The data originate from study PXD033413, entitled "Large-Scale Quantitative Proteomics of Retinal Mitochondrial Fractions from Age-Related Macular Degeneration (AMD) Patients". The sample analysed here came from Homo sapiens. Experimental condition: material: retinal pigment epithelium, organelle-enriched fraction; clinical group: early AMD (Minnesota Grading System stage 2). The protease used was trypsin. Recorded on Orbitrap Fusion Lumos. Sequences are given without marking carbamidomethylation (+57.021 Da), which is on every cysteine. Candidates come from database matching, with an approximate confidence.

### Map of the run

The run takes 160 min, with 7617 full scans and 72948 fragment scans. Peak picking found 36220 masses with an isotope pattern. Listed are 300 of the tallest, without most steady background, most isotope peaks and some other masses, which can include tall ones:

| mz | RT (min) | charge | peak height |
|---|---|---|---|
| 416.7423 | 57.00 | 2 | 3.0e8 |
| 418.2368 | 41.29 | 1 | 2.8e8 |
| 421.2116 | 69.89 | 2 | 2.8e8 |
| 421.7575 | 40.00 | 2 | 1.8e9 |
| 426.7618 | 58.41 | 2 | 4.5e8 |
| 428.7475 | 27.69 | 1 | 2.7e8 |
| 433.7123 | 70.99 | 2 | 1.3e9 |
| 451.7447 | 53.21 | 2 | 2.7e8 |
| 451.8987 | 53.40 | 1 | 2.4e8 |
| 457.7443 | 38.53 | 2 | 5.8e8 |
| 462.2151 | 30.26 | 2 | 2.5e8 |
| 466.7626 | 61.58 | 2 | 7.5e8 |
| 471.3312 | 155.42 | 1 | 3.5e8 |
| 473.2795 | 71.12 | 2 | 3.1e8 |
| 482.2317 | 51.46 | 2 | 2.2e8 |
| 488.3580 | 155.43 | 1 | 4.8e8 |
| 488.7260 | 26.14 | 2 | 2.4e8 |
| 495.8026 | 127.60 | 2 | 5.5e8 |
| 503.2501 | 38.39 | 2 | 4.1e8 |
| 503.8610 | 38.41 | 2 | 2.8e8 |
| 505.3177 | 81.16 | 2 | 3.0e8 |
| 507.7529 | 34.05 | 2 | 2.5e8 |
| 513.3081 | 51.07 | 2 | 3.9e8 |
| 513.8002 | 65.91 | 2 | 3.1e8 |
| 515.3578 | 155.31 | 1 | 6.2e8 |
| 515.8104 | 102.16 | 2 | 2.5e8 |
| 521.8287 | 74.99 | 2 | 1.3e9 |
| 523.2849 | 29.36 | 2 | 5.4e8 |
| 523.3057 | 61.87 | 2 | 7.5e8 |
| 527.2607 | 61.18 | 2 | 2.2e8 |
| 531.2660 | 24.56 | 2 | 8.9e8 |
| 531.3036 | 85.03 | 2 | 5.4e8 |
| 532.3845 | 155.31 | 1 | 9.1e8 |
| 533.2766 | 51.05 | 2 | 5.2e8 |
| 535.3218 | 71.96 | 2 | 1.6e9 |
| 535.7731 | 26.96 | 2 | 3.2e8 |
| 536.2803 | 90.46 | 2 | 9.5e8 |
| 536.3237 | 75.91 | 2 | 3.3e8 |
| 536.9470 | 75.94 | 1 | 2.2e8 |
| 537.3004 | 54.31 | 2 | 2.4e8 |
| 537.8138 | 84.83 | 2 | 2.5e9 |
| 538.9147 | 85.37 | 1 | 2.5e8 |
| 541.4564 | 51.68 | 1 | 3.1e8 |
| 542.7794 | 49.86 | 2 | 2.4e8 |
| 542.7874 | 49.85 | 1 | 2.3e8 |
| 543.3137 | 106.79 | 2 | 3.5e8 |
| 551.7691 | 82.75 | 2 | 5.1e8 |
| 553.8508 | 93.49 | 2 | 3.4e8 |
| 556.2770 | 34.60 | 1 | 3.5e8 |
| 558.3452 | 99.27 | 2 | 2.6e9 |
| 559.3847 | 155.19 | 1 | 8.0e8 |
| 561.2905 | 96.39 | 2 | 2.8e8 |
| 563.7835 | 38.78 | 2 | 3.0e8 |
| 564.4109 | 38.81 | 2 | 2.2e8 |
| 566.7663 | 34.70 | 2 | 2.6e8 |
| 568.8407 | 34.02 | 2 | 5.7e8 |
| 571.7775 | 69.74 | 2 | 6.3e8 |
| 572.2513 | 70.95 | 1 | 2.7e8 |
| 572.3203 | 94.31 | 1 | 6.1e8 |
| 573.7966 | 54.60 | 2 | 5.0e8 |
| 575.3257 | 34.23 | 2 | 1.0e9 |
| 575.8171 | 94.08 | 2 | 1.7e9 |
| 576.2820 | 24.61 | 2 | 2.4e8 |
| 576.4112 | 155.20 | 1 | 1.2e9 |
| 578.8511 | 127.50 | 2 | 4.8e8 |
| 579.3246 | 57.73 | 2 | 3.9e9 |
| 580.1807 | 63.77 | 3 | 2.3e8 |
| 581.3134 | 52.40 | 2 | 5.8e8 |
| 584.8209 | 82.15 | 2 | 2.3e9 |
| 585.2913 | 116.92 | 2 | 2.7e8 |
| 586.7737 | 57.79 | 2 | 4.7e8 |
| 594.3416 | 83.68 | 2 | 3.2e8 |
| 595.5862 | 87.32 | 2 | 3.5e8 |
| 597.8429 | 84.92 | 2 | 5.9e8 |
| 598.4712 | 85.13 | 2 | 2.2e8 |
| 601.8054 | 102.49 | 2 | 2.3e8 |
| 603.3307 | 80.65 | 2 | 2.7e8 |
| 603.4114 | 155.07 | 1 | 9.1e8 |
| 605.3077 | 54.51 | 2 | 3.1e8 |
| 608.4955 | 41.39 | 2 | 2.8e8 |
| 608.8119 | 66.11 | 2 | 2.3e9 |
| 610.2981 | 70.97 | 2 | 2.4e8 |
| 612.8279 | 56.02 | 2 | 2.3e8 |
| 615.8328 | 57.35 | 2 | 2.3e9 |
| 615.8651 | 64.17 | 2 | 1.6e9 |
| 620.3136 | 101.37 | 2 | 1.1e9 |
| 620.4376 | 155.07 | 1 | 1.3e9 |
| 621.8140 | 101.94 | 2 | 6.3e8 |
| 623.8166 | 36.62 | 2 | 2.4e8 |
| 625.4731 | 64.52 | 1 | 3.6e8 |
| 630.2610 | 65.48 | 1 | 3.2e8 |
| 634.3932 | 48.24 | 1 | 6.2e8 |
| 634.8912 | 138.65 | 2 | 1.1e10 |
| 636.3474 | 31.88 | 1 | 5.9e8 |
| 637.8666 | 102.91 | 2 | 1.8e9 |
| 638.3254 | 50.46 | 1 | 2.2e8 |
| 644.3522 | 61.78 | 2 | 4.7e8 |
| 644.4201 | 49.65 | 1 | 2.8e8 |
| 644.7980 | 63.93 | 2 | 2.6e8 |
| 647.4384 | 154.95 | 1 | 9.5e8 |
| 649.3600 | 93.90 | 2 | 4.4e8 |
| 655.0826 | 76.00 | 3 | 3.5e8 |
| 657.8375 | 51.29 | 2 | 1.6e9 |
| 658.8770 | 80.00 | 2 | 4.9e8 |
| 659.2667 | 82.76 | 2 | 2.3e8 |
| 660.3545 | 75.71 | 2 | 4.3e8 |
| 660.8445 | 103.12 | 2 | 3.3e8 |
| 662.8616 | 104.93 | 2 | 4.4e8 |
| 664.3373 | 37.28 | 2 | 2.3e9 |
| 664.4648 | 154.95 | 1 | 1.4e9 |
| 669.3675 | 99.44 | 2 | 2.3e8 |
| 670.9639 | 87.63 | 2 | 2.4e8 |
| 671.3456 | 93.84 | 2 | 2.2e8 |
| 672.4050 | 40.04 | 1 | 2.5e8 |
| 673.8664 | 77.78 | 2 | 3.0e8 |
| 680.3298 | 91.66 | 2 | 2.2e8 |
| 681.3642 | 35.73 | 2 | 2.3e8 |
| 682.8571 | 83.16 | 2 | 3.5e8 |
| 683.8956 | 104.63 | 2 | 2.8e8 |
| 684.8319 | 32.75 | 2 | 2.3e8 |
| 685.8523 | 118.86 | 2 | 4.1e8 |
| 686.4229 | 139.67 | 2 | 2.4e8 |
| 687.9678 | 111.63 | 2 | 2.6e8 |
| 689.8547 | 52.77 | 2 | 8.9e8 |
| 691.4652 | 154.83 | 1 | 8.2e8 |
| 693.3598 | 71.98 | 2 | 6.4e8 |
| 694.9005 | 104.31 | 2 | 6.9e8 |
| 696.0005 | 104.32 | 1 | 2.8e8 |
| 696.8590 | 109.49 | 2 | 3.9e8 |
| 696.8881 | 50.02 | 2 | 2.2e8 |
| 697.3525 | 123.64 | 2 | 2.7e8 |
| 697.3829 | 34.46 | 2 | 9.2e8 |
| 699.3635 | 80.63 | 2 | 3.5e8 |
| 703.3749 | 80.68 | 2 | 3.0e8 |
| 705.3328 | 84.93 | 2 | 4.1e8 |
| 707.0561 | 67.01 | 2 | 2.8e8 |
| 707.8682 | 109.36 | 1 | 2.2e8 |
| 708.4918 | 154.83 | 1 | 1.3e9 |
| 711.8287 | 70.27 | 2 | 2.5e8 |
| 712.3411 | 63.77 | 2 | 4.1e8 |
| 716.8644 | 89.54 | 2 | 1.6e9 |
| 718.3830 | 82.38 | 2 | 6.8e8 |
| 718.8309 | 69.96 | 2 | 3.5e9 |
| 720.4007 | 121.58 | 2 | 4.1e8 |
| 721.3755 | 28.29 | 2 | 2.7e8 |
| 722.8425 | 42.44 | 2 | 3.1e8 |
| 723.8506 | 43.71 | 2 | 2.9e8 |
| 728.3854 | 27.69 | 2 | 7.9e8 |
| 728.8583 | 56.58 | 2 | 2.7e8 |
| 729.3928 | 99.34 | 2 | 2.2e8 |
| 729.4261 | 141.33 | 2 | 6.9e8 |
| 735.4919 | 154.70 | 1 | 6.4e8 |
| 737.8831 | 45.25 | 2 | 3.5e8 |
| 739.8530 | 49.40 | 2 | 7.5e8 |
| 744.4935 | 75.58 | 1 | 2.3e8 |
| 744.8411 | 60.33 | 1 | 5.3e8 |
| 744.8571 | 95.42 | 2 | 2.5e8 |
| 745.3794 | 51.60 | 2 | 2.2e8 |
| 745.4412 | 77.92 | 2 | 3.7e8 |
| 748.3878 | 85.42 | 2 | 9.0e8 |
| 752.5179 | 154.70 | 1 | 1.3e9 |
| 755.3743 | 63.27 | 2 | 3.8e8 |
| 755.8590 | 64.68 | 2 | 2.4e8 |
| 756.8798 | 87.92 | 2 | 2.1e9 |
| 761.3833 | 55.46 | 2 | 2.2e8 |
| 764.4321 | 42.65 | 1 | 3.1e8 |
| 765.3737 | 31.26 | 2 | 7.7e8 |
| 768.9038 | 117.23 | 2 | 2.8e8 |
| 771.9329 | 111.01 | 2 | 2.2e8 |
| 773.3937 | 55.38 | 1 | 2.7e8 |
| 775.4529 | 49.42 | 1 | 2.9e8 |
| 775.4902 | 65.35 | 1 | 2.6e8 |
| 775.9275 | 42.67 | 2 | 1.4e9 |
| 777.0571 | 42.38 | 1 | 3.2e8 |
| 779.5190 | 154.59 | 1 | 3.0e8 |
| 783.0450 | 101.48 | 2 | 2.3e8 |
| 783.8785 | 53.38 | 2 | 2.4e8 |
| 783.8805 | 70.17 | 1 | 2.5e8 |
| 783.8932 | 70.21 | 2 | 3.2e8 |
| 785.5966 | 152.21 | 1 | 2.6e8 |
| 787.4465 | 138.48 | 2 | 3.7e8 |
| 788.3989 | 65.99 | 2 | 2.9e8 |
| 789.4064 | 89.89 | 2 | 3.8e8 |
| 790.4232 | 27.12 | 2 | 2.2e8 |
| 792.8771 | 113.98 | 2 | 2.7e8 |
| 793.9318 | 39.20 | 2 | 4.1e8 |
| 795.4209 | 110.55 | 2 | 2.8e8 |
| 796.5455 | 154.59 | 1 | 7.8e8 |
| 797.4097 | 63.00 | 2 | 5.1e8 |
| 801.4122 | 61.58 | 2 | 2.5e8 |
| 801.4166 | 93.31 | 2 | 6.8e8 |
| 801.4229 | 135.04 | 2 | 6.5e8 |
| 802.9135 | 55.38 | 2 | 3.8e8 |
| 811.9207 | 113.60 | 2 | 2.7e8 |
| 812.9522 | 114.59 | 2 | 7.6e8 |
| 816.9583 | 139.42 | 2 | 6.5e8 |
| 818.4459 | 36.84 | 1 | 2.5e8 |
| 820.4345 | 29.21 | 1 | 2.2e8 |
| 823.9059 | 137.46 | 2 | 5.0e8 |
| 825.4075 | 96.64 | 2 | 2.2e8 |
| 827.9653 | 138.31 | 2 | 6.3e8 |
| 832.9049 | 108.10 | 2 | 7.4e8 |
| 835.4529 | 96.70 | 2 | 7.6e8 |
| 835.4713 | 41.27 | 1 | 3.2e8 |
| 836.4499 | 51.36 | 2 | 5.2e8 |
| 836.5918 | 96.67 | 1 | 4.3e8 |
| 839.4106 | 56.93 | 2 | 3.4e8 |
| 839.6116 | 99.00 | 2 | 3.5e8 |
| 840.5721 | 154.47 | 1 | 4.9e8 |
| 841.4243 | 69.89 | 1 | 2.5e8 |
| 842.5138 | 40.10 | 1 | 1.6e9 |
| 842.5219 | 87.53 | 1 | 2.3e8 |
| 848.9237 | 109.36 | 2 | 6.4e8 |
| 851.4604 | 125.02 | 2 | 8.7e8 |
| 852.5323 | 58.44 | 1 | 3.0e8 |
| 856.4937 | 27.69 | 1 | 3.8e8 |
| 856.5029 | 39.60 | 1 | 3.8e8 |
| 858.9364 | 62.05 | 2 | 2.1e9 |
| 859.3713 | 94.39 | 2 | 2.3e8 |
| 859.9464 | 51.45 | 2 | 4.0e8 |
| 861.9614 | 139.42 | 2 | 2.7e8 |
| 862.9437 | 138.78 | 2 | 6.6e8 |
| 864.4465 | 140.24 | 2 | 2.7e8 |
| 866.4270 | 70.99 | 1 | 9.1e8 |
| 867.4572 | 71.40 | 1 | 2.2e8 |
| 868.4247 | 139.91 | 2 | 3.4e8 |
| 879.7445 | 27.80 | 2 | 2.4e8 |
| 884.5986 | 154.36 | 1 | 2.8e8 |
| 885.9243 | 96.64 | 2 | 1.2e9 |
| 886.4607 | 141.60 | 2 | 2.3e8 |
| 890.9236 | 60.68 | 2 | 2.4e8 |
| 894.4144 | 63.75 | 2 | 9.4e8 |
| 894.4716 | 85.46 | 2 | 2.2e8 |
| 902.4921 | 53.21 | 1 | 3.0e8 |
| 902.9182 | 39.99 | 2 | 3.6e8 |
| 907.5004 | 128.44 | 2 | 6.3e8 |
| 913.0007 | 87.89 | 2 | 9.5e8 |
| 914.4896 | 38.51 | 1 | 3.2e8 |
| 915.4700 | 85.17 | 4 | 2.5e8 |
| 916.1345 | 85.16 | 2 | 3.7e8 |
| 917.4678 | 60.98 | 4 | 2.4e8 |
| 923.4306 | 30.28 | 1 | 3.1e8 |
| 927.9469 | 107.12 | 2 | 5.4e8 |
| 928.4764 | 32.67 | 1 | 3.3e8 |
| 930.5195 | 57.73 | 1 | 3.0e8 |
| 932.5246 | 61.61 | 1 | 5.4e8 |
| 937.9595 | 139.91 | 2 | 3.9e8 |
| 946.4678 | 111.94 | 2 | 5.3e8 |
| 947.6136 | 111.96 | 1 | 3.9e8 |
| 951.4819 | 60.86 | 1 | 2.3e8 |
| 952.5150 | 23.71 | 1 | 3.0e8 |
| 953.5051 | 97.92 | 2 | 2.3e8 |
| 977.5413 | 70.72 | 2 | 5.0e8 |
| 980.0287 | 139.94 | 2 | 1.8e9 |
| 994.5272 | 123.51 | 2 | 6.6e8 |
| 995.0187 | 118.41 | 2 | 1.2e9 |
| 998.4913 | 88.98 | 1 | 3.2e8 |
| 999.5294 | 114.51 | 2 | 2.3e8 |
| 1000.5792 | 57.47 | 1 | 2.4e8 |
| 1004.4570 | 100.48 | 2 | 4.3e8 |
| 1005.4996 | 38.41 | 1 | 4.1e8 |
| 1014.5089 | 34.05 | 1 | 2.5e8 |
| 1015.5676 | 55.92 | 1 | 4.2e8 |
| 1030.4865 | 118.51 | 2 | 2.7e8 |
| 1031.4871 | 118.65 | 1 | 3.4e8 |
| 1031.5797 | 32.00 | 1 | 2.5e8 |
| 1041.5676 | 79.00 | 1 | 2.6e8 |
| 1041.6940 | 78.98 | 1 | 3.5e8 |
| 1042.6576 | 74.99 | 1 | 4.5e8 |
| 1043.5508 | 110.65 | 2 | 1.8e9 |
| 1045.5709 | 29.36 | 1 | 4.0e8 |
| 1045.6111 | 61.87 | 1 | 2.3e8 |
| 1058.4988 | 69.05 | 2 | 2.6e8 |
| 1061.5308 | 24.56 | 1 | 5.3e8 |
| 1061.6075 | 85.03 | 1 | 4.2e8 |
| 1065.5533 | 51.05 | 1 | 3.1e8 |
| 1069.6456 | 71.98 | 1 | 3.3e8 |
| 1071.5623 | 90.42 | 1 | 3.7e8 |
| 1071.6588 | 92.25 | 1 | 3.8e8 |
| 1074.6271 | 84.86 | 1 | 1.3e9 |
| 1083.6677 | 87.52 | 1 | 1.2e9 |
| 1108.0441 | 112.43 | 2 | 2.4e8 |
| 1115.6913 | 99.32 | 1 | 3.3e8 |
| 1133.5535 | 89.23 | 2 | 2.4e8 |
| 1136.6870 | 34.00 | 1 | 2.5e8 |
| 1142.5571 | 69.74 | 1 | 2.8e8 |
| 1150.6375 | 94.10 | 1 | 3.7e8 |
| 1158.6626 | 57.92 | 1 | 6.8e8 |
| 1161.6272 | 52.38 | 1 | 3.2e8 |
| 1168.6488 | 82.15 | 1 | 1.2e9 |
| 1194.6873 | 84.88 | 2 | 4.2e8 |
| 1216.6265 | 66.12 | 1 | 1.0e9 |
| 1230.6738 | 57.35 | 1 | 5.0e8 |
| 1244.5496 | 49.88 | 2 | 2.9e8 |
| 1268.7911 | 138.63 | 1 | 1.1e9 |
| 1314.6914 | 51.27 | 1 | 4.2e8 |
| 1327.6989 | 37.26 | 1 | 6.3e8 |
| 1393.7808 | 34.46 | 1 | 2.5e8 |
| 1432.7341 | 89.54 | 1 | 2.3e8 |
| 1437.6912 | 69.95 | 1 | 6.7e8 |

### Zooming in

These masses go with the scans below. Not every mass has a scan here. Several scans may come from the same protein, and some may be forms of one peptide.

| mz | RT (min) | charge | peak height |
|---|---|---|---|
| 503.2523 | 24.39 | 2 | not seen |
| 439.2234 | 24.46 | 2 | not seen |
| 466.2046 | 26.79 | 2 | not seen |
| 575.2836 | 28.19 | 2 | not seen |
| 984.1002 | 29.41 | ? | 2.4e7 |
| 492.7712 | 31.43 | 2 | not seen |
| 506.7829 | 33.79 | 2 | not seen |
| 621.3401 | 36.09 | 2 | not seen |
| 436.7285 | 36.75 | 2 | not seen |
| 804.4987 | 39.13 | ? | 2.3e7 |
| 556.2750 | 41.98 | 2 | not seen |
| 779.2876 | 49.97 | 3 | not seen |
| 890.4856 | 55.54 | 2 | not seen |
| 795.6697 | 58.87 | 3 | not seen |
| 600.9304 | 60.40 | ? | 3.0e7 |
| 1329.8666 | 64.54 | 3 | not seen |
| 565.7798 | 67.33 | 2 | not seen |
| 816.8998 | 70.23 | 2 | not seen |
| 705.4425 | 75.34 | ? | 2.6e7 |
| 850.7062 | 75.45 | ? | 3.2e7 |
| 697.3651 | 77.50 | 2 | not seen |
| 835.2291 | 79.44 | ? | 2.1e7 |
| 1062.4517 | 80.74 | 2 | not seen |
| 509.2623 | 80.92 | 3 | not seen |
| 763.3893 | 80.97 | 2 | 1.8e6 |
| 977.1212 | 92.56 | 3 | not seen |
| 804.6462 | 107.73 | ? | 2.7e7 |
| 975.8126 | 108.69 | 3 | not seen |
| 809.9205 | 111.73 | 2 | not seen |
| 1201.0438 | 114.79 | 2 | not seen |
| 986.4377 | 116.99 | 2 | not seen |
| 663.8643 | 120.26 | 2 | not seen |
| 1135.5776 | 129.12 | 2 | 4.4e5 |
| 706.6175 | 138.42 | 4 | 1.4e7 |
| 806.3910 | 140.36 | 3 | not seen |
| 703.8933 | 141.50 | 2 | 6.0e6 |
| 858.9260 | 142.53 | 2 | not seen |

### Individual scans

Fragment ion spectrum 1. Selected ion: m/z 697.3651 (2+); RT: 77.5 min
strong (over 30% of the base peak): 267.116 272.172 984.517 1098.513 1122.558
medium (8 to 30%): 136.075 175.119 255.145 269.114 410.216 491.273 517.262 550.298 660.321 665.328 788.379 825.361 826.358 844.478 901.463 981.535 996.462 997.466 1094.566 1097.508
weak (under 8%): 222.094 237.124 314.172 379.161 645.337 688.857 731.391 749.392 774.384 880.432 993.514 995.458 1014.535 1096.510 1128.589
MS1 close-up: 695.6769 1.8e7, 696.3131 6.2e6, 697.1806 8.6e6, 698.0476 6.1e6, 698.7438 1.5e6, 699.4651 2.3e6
Putative IDs:
  VN(-nh3)GRPLEMIEPR	70%
Source protein: Small ribosomal subunit protein uS9 (RPS16, P62249), if the peptide is right
Annotation: 175.119 = y1, 255.145 = y2-NH3, 272.172 = y2, 410.216 = b4, 645.337 = y5, 688.857 = parent-NH3^2, 749.392 = b7, 774.384 = y6, 880.432 = b8, 984.517 = y8, 993.514 = b9, 1094.566 = a10, 1122.558 = b10

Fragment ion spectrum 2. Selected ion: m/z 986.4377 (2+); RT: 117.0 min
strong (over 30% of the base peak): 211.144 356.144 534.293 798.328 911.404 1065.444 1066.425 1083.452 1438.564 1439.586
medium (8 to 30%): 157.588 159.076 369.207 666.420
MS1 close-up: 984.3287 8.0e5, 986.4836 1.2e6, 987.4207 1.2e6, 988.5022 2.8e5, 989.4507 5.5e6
Putative IDs:
  ESGHSNWLGDPEEPLTGF	60%
Source protein: Atlastin-3 (ATL3, Q6DD88), if the peptide is right
Annotation: 159.076 = internal TG, 211.144 = internal PL, 356.144 = internal PEE, 534.293 = y5, 911.404 = b8, 1065.444 = b10-H2O, 1066.425 = b10-NH3, 1083.452 = b10

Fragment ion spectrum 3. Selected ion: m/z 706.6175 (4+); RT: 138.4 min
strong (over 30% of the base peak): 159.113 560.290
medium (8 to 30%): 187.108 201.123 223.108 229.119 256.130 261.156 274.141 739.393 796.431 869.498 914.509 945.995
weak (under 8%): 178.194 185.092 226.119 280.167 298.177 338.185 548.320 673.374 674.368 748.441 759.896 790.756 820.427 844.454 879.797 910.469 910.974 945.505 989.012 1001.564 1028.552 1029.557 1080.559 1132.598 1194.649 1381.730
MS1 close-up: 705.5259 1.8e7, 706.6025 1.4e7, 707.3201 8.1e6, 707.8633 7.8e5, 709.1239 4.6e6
Putative IDs:
  SVSYPSLLSHITSSLMNHPVIPMANK	90%
Source protein: Alpha-mannosidase 2 (MAN2A1, Q16706)
Annotation: 159.113 = a2, 185.092 = internal PS, 187.108 = b2, 201.123 = internal SL, 256.130 = b3-H2O, 261.156 = y2, 274.141 = b3, 280.167 = internal PSL-H2O, 298.177 = internal PSL, 338.185 = internal LSH, 560.290 = y5, 673.374 = y6, 796.431 = y22^3, 820.427 = y15^2, 869.498 = y8, 879.797 = y24^3, 945.505 = y17^2, 989.012 = y18^2, 1132.598 = b21^2

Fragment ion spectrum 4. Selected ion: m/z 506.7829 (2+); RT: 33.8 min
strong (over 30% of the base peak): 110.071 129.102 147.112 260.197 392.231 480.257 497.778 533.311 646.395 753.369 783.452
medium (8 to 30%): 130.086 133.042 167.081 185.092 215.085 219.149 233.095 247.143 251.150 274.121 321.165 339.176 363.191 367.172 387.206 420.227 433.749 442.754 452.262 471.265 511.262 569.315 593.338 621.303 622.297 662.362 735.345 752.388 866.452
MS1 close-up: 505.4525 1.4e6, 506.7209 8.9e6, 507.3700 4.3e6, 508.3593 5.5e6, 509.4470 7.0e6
Putative IDs:
  AGTHILCIK	99%
Source protein: Pyruvate carboxylase, mitochondrial (PC, P11498)
Annotation: 110.071 = H immonium, 129.102 = y1-H2O, 130.086 = y1-NH3, 133.042 = C(cam) immonium, 147.112 = y1, 251.150 = internal HI, 260.197 = y2, 274.121 = internal LC, 339.176 = a4, 367.172 = b4, 387.206 = internal ILC, 392.231 = y6^2, 420.227 = y3, 433.749 = y7-H2O^2, 442.754 = y7^2, 452.262 = a5, 471.265 = y8^2, 480.257 = b5, 497.778 = parent-H2O^2, 533.311 = y4, 593.338 = b6, 646.395 = y5, 753.369 = b7, 783.452 = y6, 866.452 = b8

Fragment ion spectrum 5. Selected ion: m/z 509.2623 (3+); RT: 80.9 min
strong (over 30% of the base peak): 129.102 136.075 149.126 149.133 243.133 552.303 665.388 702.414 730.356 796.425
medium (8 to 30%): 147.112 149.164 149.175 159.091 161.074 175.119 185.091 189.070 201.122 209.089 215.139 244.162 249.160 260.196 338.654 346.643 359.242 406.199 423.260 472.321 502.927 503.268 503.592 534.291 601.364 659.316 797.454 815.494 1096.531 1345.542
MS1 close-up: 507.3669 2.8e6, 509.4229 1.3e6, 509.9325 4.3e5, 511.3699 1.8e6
Putative IDs:
  GMLKDNAMLEYLK	99%
Source protein: Ezrin (EZR, P15311)
Annotation: 129.102 = y1-H2O, 136.075 = Y immonium, 147.112 = y1, 161.074 = a2, 189.070 = b2, 215.139 = internal LE-CO, 243.133 = internal LE, 260.196 = y2, 406.199 = internal LEY, 423.260 = y3, 503.592 = parent-NH3^3, 534.291 = y4-H2O, 552.303 = y4, 659.316 = b6, 665.388 = y5, 730.356 = b7, 796.425 = y6, 1096.531 = y9

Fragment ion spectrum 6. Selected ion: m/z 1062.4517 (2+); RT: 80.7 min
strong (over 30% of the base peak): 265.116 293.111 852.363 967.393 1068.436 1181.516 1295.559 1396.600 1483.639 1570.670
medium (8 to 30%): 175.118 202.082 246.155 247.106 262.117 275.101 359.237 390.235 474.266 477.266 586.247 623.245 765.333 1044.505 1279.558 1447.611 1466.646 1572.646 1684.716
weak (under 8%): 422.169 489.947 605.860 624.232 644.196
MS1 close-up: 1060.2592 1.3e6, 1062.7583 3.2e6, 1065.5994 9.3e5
Putative IDs:
  EYFNSSTNLTDSCMDLAR	99%
Source protein: NBAS subunit of NRZ tethering complex (NBAS, A2RRP1)
Annotation: 175.118 = y1, 202.082 = internal NS, 246.155 = y2, 262.117 = internal FN, 265.116 = a2, 275.101 = b2-H2O, 293.111 = b2, 359.237 = y3, 422.169 = b3-H2O, 474.266 = y4, 623.245 = b5-H2O, 765.333 = y6, 852.363 = y7, 967.393 = y8, 1068.436 = y9, 1181.516 = y10, 1295.559 = y11, 1396.600 = y12, 1483.639 = y13, 1570.670 = y14, 1684.716 = y15

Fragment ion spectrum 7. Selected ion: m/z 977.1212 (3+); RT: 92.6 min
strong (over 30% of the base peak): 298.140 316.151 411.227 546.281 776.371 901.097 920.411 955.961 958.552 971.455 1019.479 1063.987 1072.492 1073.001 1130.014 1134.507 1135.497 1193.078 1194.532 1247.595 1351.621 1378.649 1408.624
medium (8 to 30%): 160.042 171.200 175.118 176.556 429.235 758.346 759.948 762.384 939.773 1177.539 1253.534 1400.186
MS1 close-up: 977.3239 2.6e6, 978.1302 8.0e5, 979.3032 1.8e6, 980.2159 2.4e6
Putative IDs:
  IDSLLEN(deam)DRQQTHMLDVMQDHFSR	95%
Source protein: Clusterin (CLU, P10909)
Annotation: 175.118 = y1, 298.140 = b3-H2O, 316.151 = b3, 411.227 = b4-H2O, 429.235 = b4, 546.281 = y4, 758.346 = y12^2, 776.371 = b13^2, 901.097 = y22^3, 920.411 = y7, 955.961 = b16^2, 971.455 = parent-NH3^3, 1019.479 = y8, 1063.987 = y17-NH3^2, 1072.492 = y17^2, 1073.001 = y17^2 isotope, 1130.014 = y18^2, 1134.507 = y9, 1194.532 = y19^2, 1247.595 = y10, 1378.649 = y11, 1408.624 = y23^2

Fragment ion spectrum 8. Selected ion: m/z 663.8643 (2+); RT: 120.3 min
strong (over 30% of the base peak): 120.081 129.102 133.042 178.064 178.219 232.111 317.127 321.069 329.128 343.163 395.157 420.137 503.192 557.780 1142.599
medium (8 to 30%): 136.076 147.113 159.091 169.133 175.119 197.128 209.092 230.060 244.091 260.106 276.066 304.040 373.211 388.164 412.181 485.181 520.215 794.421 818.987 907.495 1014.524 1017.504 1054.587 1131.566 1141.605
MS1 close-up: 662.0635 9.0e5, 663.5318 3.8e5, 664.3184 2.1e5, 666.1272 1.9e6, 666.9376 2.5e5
Putative IDs:
  GKSFILDFMLR	60%
  GKSFLLDFMLR	30%
Leucine and isoleucine cannot be told apart here.
Source protein: Atlastin-3 (ATL3, Q6DD88) (or a close relative)
Annotation, assuming the first: 120.081 = F immonium, 175.119 = y1, 794.421 = y6, 907.495 = y7, 1141.605 = y9, 1142.599 = y9 isotope

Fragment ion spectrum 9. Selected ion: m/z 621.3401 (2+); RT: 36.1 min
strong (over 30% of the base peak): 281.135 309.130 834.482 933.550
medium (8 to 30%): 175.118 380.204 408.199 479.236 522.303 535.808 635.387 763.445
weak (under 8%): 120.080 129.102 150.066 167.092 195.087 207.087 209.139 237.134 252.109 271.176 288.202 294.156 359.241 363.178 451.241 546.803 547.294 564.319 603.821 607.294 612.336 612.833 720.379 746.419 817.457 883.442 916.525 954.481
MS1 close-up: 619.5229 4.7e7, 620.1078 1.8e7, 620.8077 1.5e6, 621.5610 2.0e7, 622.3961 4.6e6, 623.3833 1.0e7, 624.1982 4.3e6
Putative IDs:
  GGGHVAQIYAIR	99%
Source protein: Small ribosomal subunit protein uS9 (RPS16, P62249)
Annotation: 167.092 = internal GH-CO, 175.118 = y1, 195.087 = internal GH, 209.139 = internal HV-CO, 237.134 = internal HV, 252.109 = internal GGH, 271.176 = y2-NH3, 281.135 = a4, 288.202 = y2, 294.156 = internal GHV, 309.130 = b4, 359.241 = y3, 380.204 = a5, 408.199 = b5, 451.241 = a6, 479.236 = b6, 522.303 = y4, 535.808 = y9^2, 564.319 = y10^2, 607.294 = b7, 612.336 = parent-H2O^2, 612.833 = parent-NH3^2, 635.387 = y5, 720.379 = b8, 746.419 = y6-NH3, 763.445 = y6, 817.457 = y7-NH3, 834.482 = y7, 883.442 = b9, 916.525 = y8-NH3, 933.550 = y8, 954.481 = b10

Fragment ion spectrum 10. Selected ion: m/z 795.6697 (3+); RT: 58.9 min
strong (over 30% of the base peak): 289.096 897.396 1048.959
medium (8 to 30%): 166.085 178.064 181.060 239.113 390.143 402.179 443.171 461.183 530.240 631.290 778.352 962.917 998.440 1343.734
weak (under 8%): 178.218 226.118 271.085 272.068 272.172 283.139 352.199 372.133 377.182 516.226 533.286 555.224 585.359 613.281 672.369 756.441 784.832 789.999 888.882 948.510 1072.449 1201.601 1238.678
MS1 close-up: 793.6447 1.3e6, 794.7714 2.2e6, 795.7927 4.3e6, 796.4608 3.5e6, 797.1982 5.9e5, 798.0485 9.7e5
Putative IDs:
  CQTAMPQYGCVWCEGERPR	90%
Source protein: Plexin-B1 (PLXNB1, O43157)
Annotation: 226.118 = internal PQ, 271.085 = b2-H2O, 272.068 = b2-NH3, 272.172 = y2, 289.096 = b2, 372.133 = b3-H2O, 390.143 = b3, 443.171 = b4-H2O, 461.183 = b4, 784.832 = y12^2, 789.999 = parent-NH3^3, 888.882 = y14-NH3^2, 897.396 = y14^2, 962.917 = y15^2, 998.440 = y16^2, 1048.959 = y17^2, 1072.449 = y8-NH3

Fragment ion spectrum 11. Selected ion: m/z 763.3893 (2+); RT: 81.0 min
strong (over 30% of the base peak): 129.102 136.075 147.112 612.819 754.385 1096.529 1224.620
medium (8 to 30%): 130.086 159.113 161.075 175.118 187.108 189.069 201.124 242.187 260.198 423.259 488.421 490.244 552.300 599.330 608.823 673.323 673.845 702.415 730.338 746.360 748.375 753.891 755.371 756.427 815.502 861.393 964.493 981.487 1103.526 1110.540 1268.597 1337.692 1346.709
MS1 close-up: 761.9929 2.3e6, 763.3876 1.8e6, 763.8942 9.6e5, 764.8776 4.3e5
The same neutral mass as scan 5, in a different charge state and at about the same time. Shared peaks include that scan's b2, y1, y2, y3, y4 and y9.
Putative IDs:
  GMLKDNAMLEYLK	99%
Source protein: Ezrin (EZR, P15311)
Annotation: 129.102 = y1-H2O, 130.086 = y1-NH3, 136.075 = Y immonium, 147.112 = y1, 161.075 = a2, 189.069 = b2, 242.187 = y2-H2O, 260.198 = y2, 423.259 = y3, 552.300 = y4, 612.819 = y10^2, 754.385 = parent-H2O^2, 861.393 = b8, 1096.529 = y9, 1103.526 = b10, 1224.620 = y10

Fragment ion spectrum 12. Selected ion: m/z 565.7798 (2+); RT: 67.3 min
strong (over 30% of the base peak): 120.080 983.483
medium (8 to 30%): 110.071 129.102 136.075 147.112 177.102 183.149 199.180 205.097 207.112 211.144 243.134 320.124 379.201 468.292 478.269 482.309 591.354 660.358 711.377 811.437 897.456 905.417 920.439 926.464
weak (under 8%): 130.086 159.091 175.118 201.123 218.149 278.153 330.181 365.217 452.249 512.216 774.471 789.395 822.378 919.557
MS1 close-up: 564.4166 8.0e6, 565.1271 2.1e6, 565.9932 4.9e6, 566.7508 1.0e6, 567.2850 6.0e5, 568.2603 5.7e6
Putative IDs:
  FGDGYIVTMK	99%
Source protein: Retinal-specific phospholipid-transporting ATPase ABCA4 (ABCA4, P78363)
Annotation: 120.080 = F immonium, 129.102 = y1-H2O, 130.086 = y1-NH3, 136.075 = Y immonium, 147.112 = y1, 177.102 = a2, 201.123 = internal VT, 205.097 = b2, 278.153 = y2, 320.124 = b3, 379.201 = y3, 478.269 = y4, 591.354 = y5, 811.437 = y7, 926.464 = y8, 983.483 = y9

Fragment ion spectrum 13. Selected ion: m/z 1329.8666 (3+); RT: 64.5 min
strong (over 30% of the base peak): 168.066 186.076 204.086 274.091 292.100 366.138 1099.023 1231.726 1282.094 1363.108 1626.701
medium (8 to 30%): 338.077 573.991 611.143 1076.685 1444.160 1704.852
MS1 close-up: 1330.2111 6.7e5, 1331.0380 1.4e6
Putative IDs: not identified

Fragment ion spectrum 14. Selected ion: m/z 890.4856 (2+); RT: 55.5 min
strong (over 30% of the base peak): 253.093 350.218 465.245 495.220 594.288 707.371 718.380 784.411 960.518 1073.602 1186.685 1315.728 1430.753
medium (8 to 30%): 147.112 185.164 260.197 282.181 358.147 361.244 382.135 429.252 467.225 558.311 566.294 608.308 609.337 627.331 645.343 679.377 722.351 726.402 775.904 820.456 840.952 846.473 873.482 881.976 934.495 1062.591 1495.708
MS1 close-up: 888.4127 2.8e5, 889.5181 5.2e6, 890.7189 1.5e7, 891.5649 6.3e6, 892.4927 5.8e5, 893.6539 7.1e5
Putative IDs:
  VLHDEILNKPMETLK	99%
Source protein: UDP-N-acetylglucosamine transporter (SLC35A3, Q9Y2D2)
Annotation: 147.112 = y1, 185.164 = a2, 253.093 = internal HD, 260.197 = y2, 350.218 = b3, 361.244 = y3, 382.135 = internal HDE, 465.245 = b4, 495.220 = internal LHDE, 566.294 = a5, 594.288 = b5, 679.377 = a6, 707.371 = b6, 718.380 = y6, 775.904 = y13-NH3^2, 784.411 = y13^2, 820.456 = b7, 840.952 = y14^2, 846.473 = y7, 881.976 = parent-NH3^2, 934.495 = b8, 960.518 = y8, 1062.591 = b9, 1073.602 = y9, 1186.685 = y10, 1315.728 = y11, 1430.753 = y12

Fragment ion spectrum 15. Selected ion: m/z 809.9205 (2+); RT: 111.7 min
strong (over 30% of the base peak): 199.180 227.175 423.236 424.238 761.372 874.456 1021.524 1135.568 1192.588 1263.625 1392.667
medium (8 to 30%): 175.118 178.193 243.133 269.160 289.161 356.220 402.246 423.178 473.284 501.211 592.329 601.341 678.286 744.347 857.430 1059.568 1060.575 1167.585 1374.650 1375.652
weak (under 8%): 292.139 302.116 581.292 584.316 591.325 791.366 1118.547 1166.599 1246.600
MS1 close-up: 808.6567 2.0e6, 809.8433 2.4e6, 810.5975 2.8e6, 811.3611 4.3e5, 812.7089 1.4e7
Putative IDs:
  LLEAGNFICQALNR	99%
Source protein: Hydroxymethylglutaryl-CoA lyase, mitochondrial (HMGCL, P35914)
Annotation: 175.118 = y1, 199.180 = a2, 227.175 = b2, 243.133 = internal LE, 289.161 = y2, 356.220 = b3, 402.246 = y3, 473.284 = y4, 581.292 = b6-NH3, 584.316 = y5-NH3, 601.341 = y5, 744.347 = y6-NH3, 761.372 = y6, 857.430 = y7-NH3, 874.456 = y7, 1021.524 = y8, 1118.547 = y9-NH3, 1135.568 = y9, 1192.588 = y10, 1246.600 = y11-NH3, 1263.625 = y11, 1374.650 = y12-H2O, 1375.652 = y12-NH3, 1392.667 = y12

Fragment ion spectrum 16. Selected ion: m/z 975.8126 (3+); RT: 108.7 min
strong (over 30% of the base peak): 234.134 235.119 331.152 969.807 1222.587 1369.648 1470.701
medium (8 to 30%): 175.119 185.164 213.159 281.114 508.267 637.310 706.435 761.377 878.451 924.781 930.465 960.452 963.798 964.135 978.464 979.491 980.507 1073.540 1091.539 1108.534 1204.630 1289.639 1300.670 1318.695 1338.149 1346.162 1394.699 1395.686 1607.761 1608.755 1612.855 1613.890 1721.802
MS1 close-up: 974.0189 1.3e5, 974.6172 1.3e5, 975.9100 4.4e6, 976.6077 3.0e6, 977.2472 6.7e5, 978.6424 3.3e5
Putative IDs:
  HPNGTQETILLNHTFNETQIEWFR	99%
Source protein: Aconitate hydratase, mitochondrial (ACO2, Q99798)
Annotation: 175.119 = y1, 235.119 = b2, 331.152 = b3-H2O, 508.267 = y3, 637.310 = y4, 878.451 = y6, 960.452 = b9-H2O, 969.807 = parent-H2O^3, 978.464 = b9, 979.491 = y7, 1073.540 = b10-H2O, 1091.539 = b10, 1108.534 = y8, 1204.630 = b11, 1222.587 = y9, 1300.670 = b12-H2O, 1346.162 = y22^2, 1369.648 = y10, 1394.699 = y23^2, 1470.701 = y11, 1607.761 = y12, 1608.755 = y12 isotope, 1721.802 = y13

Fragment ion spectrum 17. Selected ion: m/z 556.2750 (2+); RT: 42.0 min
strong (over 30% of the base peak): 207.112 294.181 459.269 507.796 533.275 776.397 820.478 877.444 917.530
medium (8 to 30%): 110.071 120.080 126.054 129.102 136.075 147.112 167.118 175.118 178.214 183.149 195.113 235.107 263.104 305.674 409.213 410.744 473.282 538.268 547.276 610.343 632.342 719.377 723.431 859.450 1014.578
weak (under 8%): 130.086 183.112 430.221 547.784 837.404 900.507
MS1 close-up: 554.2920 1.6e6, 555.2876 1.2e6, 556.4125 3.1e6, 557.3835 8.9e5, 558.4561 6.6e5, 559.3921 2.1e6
Putative IDs:
  SFTGSVPTGMK	99%
Source protein: 4-trimethylaminobutyraldehyde dehydrogenase (ALDH9A1, P49189)
Annotation: 120.080 = F immonium, 129.102 = y1-H2O, 130.086 = y1-NH3, 147.112 = y1, 207.112 = a2, 235.107 = b2, 430.221 = y9-H2O^2, 533.275 = y5, 547.276 = parent-H2O^2, 632.342 = y6, 719.377 = y7, 776.397 = y8, 877.444 = y9

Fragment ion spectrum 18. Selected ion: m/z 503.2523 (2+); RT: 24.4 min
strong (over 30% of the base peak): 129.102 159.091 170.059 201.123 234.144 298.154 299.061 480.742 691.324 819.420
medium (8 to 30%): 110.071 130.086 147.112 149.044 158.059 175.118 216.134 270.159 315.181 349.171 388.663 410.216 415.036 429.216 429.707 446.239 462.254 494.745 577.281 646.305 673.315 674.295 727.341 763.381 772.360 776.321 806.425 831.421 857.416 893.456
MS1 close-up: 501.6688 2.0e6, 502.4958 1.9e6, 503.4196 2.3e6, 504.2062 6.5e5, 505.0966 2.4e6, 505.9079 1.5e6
Putative IDs:
  WKNDLDSK	99%
Source protein: Ras-related protein Rab-38 (RAB38, P57729)
Annotation: 129.102 = y1-H2O, 130.086 = y1-NH3, 147.112 = y1, 159.091 = W immonium, 216.134 = y2-H2O, 234.144 = y2, 298.154 = b2-NH3, 315.181 = b2, 349.171 = y3, 410.216 = y7^2, 462.254 = y4, 577.281 = y5, 673.315 = y6-H2O, 674.295 = y6-NH3, 691.324 = y6, 772.360 = b6, 819.420 = y7

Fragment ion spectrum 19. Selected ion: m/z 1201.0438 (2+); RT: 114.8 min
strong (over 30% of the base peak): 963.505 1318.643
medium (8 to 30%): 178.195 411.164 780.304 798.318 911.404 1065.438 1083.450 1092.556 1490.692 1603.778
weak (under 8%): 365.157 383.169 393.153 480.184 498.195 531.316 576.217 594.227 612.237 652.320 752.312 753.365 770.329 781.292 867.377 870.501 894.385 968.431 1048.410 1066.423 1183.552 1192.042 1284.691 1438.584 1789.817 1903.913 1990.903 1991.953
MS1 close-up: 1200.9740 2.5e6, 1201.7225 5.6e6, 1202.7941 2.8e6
Putative IDs:
  ESGHSNWLGDPEEPLTGFSWR	99%
Source protein: Atlastin-3 (ATL3, Q6DD88)
Annotation: 383.169 = a4, 393.153 = b4-H2O, 411.164 = b4, 480.184 = b5-H2O, 498.195 = b5, 594.227 = b6-H2O, 612.237 = b6, 652.320 = y5, 753.365 = y6, 780.304 = b7-H2O, 781.292 = b7-NH3, 798.318 = b7, 894.385 = b8-NH3, 911.404 = b8, 963.505 = y8, 968.431 = b9, 1065.438 = b10-H2O, 1066.423 = b10-NH3, 1083.450 = b10, 1092.556 = y9, 1192.042 = parent-H2O^2, 1318.643 = y11, 1438.584 = b13, 1490.692 = y13, 1603.778 = y14, 1903.913 = y16

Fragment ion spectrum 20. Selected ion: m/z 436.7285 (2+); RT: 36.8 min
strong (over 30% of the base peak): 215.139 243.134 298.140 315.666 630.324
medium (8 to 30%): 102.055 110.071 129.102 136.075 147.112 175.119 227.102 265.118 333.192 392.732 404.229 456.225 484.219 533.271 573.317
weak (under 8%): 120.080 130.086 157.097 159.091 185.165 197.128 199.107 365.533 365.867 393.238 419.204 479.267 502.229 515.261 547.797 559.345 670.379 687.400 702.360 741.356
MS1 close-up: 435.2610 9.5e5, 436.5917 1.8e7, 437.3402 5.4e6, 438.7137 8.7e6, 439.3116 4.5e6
Putative IDs:
  LEPEAWK	99%
Source protein: Phosphatidylinositol transfer protein alpha isoform (PITPNA, Q00169) (or a close relative)
Annotation: 102.055 = E immonium, 129.102 = y1-H2O, 130.086 = y1-NH3, 147.112 = y1, 159.091 = W immonium, 199.107 = internal EP-CO, 215.139 = a2, 227.102 = internal EP, 243.134 = b2, 298.140 = internal PEA, 315.666 = y5^2, 333.192 = y2, 404.229 = y3, 484.219 = internal PEAW, 515.261 = y4-H2O, 533.271 = y4, 630.324 = y5, 741.356 = y6-H2O

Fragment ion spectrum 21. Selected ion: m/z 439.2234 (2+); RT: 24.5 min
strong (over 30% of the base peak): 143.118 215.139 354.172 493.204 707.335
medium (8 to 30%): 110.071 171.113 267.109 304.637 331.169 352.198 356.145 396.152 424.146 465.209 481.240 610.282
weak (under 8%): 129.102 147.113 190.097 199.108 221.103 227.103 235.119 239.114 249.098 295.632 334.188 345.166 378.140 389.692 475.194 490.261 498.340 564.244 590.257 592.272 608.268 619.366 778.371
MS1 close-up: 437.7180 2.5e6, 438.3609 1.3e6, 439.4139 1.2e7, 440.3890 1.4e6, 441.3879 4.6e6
Putative IDs: no confident match

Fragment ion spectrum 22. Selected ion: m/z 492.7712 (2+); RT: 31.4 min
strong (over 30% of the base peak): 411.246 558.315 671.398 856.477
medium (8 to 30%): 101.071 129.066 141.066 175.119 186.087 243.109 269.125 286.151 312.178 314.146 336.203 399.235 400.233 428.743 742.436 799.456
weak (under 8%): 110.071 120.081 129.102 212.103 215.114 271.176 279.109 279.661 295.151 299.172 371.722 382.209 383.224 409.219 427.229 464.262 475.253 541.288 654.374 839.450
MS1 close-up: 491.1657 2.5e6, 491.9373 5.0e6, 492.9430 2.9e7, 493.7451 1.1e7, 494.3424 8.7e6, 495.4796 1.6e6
Putative IDs:
  GAGGALFVHR	99%
Source protein: NADH dehydrogenase [ubiquinone] flavoprotein 2, mitochondrial (NDUFV2, P19404)
Annotation: 101.071 = a2, 110.071 = H immonium, 120.081 = F immonium, 129.066 = b2, 175.119 = y1, 186.087 = b3, 215.114 = a4, 243.109 = b4, 286.151 = a5, 295.151 = y2-NH3, 299.172 = internal GGAL, 312.178 = y2, 314.146 = b5, 336.203 = y5^2, 371.722 = y6^2, 399.235 = a6, 400.233 = y7^2, 409.219 = b6-H2O, 411.246 = y3, 427.229 = b6, 428.743 = y8^2, 464.262 = y9^2, 541.288 = y4-NH3, 558.315 = y4, 654.374 = y5-NH3, 671.398 = y5, 742.436 = y6, 799.456 = y7, 839.450 = y8-NH3, 856.477 = y8

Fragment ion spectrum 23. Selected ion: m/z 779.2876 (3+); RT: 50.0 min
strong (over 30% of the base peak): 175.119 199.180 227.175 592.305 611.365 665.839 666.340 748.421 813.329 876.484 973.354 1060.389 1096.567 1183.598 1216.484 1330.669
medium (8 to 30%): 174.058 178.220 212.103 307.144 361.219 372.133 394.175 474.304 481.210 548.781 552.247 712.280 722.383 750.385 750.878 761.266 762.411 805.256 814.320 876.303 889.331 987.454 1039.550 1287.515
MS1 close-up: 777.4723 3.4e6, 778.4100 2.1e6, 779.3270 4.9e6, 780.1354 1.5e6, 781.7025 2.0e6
Putative IDs:
  (ac)-MDPNCSCAAAGVSCTCASSCK	99%
Source protein: Metallothionein-1G (MT1G, P13640)
Annotation: 174.058 = b1, 307.144 = y2, 372.133 = internal PNC, 394.175 = y3, 481.210 = y4, 552.247 = y5, 712.280 = y6, 813.329 = y7, 973.354 = y8, 1060.389 = y9, 1216.484 = y11, 1287.515 = y12
Further peaks fit a co-eluting peptide: LLFSGYQHHLSVR [z=2] - 175.119 = y1, 227.175 = b2, 361.219 = y3, 474.304 = y4, 611.365 = y5, 748.421 = y6, 876.484 = y7, 1039.550 = y8, 1096.567 = y9, 1183.598 = y10, 1330.669 = y11

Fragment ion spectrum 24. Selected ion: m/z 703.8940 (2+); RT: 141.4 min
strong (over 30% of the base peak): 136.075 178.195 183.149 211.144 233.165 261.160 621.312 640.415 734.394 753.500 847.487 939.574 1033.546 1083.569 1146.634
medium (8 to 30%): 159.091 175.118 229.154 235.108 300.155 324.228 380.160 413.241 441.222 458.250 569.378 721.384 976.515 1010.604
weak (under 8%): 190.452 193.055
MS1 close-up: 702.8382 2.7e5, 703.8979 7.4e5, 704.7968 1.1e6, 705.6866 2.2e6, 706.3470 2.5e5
Putative IDs:
  LFLGELIYPWR	99%
Source protein: Isoform 2 of Phosphatidylinositol N-acetylglucosaminyltransferase subunit Q (PIGQ, Q9BRB3-2)
Annotation: 136.075 = Y immonium, 159.091 = W immonium, 175.118 = y1, 233.165 = a2, 261.160 = b2, 300.155 = internal LGE, 413.241 = internal LGEL, 441.222 = y3-NH3, 458.250 = y3, 621.312 = y4, 734.394 = y5, 847.487 = y6, 976.515 = y7, 1033.546 = y8, 1146.634 = y9

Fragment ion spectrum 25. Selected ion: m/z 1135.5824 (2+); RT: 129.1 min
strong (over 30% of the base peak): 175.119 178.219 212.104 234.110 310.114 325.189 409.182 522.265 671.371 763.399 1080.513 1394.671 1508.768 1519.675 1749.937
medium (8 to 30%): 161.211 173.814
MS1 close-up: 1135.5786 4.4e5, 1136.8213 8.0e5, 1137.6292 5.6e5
Putative IDs:
  DGHVILQLNSIPSSDFLCVR	90%
Source protein: Complement C5 (C5, P01031)
Annotation: 175.119 = y1, 310.114 = b3, 409.182 = b4, 522.265 = b5, 1080.513 = y9, 1394.671 = y12

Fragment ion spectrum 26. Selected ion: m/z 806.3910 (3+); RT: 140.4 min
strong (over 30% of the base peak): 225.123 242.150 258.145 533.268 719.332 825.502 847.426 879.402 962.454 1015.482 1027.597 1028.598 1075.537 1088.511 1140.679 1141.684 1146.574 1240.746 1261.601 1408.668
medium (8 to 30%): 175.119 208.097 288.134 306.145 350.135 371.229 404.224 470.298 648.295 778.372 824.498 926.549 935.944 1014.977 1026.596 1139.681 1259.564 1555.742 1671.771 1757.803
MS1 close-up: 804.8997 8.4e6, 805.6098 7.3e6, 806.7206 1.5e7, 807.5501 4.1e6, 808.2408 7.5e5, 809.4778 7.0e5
Putative IDs:
  IQFGTLSDFFDALDKADETQR	99%
Source protein: Alpha-mannosidase 2 (MAN2A1, Q16706)
Annotation: 175.119 = y1, 225.123 = b2-NH3, 242.150 = b2, 288.134 = internal FGT-H2O, 306.145 = internal FGT, 350.135 = internal SDF, 404.224 = y3, 533.268 = y4, 648.295 = y5, 719.332 = y6, 778.372 = y13^2, 847.426 = y7, 879.402 = y15^2, 935.944 = y16^2, 962.454 = y8, 1014.977 = y18^2, 1015.482 = y18^2 isotope, 1075.537 = y9, 1088.511 = y19^2, 1146.574 = y10, 1261.601 = y11, 1408.668 = y12, 1555.742 = y13, 1757.803 = y15
Further peaks fit a co-eluting peptide: SGLLVLTTPLASLAPR [z=2] - 258.145 = b3, 371.229 = b4, 470.298 = b5, 824.498 = y8, 1026.596 = y10, 1139.681 = y11

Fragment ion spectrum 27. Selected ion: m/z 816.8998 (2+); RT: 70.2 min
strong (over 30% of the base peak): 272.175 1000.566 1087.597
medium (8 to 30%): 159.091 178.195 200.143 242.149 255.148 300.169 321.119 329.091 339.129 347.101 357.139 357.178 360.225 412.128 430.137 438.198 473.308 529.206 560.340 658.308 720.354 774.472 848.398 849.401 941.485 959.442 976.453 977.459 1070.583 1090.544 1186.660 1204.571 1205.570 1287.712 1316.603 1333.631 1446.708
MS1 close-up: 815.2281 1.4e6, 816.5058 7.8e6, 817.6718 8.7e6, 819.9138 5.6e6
Putative IDs:
  LWQDLQALEMEEK	90%
Source protein: Isoform 4 of Phosphatase and actin regulator 4 (PHACTR4, Q8IZ21-4)
Annotation: 159.091 = W immonium, 272.175 = a2, 300.169 = b2, 357.178 = internal QDL, 658.308 = y11-H2O^2, 849.401 = y7, 959.442 = y8-H2O, 977.459 = y8, 1090.544 = y9, 1205.570 = y10, 1316.603 = y11-NH3, 1333.631 = y11

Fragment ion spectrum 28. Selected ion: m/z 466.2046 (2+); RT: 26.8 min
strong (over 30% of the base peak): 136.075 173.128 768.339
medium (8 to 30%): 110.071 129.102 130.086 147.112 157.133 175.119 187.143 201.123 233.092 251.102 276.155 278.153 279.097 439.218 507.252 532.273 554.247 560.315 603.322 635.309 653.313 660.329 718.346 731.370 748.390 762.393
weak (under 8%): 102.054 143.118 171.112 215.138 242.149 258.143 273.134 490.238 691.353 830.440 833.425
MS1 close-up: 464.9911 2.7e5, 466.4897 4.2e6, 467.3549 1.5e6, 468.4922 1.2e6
Putative IDs:
  YSFEEEK	70%
Source protein: Actin-binding protein IPP (IPP, Q9Y573), if the peptide is right
Annotation: 102.054 = E immonium, 129.102 = y1-H2O, 130.086 = y1-NH3, 136.075 = Y immonium, 147.112 = y1, 233.092 = b2-H2O, 251.102 = b2, 258.143 = y2-H2O, 276.155 = y2, 768.339 = y6

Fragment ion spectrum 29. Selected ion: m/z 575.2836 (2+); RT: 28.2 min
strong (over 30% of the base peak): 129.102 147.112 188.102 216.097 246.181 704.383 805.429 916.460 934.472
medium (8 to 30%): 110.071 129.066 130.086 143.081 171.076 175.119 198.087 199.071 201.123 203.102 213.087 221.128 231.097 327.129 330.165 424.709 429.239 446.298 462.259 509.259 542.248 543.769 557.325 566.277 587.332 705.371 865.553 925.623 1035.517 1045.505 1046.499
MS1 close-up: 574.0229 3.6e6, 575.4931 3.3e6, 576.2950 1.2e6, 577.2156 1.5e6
Putative IDs:
  NTETEESLVK	99%
Source protein: Guanylate kinase (GUK1, Q16774)
Annotation: 129.102 = y1-H2O, 130.086 = y1-NH3, 147.112 = y1, 188.102 = a2, 198.087 = b2-H2O, 199.071 = b2-NH3, 201.123 = internal SL, 203.102 = internal TE-CO, 213.087 = internal TE-H2O, 216.097 = b2, 231.097 = internal TE, 246.181 = y2, 327.129 = b3-H2O, 330.165 = internal ESL, 446.298 = y4, 509.259 = y9-H2O^2, 557.325 = y5-H2O, 566.277 = parent-H2O^2, 704.383 = y6, 805.429 = y7, 916.460 = y8-H2O, 934.472 = y8, 1035.517 = y9

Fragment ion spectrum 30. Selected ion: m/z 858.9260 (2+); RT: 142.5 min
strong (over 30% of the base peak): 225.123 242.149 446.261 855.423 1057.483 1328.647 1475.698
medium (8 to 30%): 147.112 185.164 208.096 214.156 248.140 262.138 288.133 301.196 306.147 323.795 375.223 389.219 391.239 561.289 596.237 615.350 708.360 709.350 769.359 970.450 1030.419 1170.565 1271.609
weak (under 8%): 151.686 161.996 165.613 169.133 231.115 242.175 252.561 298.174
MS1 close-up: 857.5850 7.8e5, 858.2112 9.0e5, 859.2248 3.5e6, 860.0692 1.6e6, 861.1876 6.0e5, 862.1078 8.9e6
Compared with scan 26, this peptide measures about 700.31 Da lighter. Shared peaks include that scan's b2. Moved by the same mass: scan 26's y7 to 147.112 (y1 here), y8 to 262.138 (y2 here), y9 to 375.223 (y3 here), y10 to 446.261 (y4 here), y11 to 561.289 (y5 here).
Putative IDs:
  IQFGTLSDFFDALDK	99%
Source protein: Alpha-mannosidase 2 (MAN2A1, Q16706)
Annotation: 147.112 = y1, 214.156 = a2, 225.123 = b2-NH3, 242.149 = b2, 262.138 = y2, 288.133 = internal FGT-H2O, 306.147 = internal FGT, 375.223 = y3, 389.219 = b3, 446.261 = y4, 561.289 = y5, 708.360 = y6, 855.423 = y7, 970.450 = y8, 1057.483 = y9, 1170.565 = y10, 1271.609 = b11, 1328.647 = y12, 1475.698 = y13

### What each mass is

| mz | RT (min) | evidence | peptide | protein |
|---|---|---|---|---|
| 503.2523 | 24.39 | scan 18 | WKNDLDSK | RAB38 |
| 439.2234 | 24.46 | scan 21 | unknown | - |
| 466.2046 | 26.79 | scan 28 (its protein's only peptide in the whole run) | YSFEEEK (uncertain) | IPP, if the peptide is right (rests on one peptide) |
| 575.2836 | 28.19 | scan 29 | NTETEESLVK | GUK1 |
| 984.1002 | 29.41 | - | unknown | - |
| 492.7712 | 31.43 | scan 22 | GAGGALFVHR | NDUFV2 |
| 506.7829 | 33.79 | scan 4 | AGTHILCIK | PC |
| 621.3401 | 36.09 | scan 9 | GGGHVAQIYAIR | RPS16 |
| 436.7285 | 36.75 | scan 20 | LEPEAWK | PITPNA (or a close relative) |
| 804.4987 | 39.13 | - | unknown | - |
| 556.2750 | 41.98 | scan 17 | SFTGSVPTGMK | ALDH9A1 |
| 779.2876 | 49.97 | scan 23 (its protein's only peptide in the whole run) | (ac)-MDPNCSCAAAGVSCTCASSCK | MT1G (rests on one peptide) |
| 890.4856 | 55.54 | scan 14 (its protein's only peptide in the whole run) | VLHDEILNKPMETLK | SLC35A3 (rests on one peptide) |
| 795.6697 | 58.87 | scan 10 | CQTAMPQYGCVWCEGERPR | PLXNB1 |
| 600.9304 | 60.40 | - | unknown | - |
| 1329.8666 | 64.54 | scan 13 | unknown | - |
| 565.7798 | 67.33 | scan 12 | FGDGYIVTMK | ABCA4 |
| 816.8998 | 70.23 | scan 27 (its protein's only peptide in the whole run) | LWQDLQALEMEEK | PHACTR4 (rests on one peptide) |
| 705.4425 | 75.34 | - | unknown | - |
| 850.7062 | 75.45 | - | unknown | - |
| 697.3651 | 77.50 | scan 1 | VN(-nh3)GRPLEMIEPR (uncertain) | RPS16, if the peptide is right |
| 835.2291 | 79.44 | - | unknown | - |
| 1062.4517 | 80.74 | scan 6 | EYFNSSTNLTDSCMDLAR | NBAS |
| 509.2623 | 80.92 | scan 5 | GMLKDNAMLEYLK | EZR |
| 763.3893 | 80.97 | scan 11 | GMLKDNAMLEYLK | EZR |
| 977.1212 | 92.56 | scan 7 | IDSLLEN(deam)DRQQTHMLDVMQDHFSR | CLU |
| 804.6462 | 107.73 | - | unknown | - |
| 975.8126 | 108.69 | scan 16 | HPNGTQETILLNHTFNETQIEWFR | ACO2 |
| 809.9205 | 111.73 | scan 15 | LLEAGNFICQALNR | HMGCL |
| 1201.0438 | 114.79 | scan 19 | ESGHSNWLGDPEEPLTGFSWR | ATL3 |
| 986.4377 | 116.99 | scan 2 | ESGHSNWLGDPEEPLTGF (uncertain) | ATL3, if the peptide is right |
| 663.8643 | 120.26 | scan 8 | GKSFILDFMLR (I or L uncertain) | ATL3 (or a close relative) |
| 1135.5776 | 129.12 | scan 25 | DGHVILQLNSIPSSDFLCVR | C5 |
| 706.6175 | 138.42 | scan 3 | SVSYPSLLSHITSSLMNHPVIPMANK | MAN2A1 |
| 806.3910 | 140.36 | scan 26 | IQFGTLSDFFDALDKADETQR | MAN2A1 |
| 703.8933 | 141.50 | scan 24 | LFLGELIYPWR | PIGQ |
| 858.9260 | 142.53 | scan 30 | IQFGTLSDFFDALDK | MAN2A1 |

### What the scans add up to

- Scans 3, 26 and 30: 3 peptides of Alpha-mannosidase 2 (MAN2A1, Q16706). These scans cover residues 459-479 and 998-1023 of its 1144 residues.
- Scans 8 and 19: 2 peptides of Atlastin-3 (ATL3, Q6DD88). These scans cover residues 72-82 and 89-109 of its 541 residues. 1 of the peptides could also come from a close relative. Scan 2 may belong here too.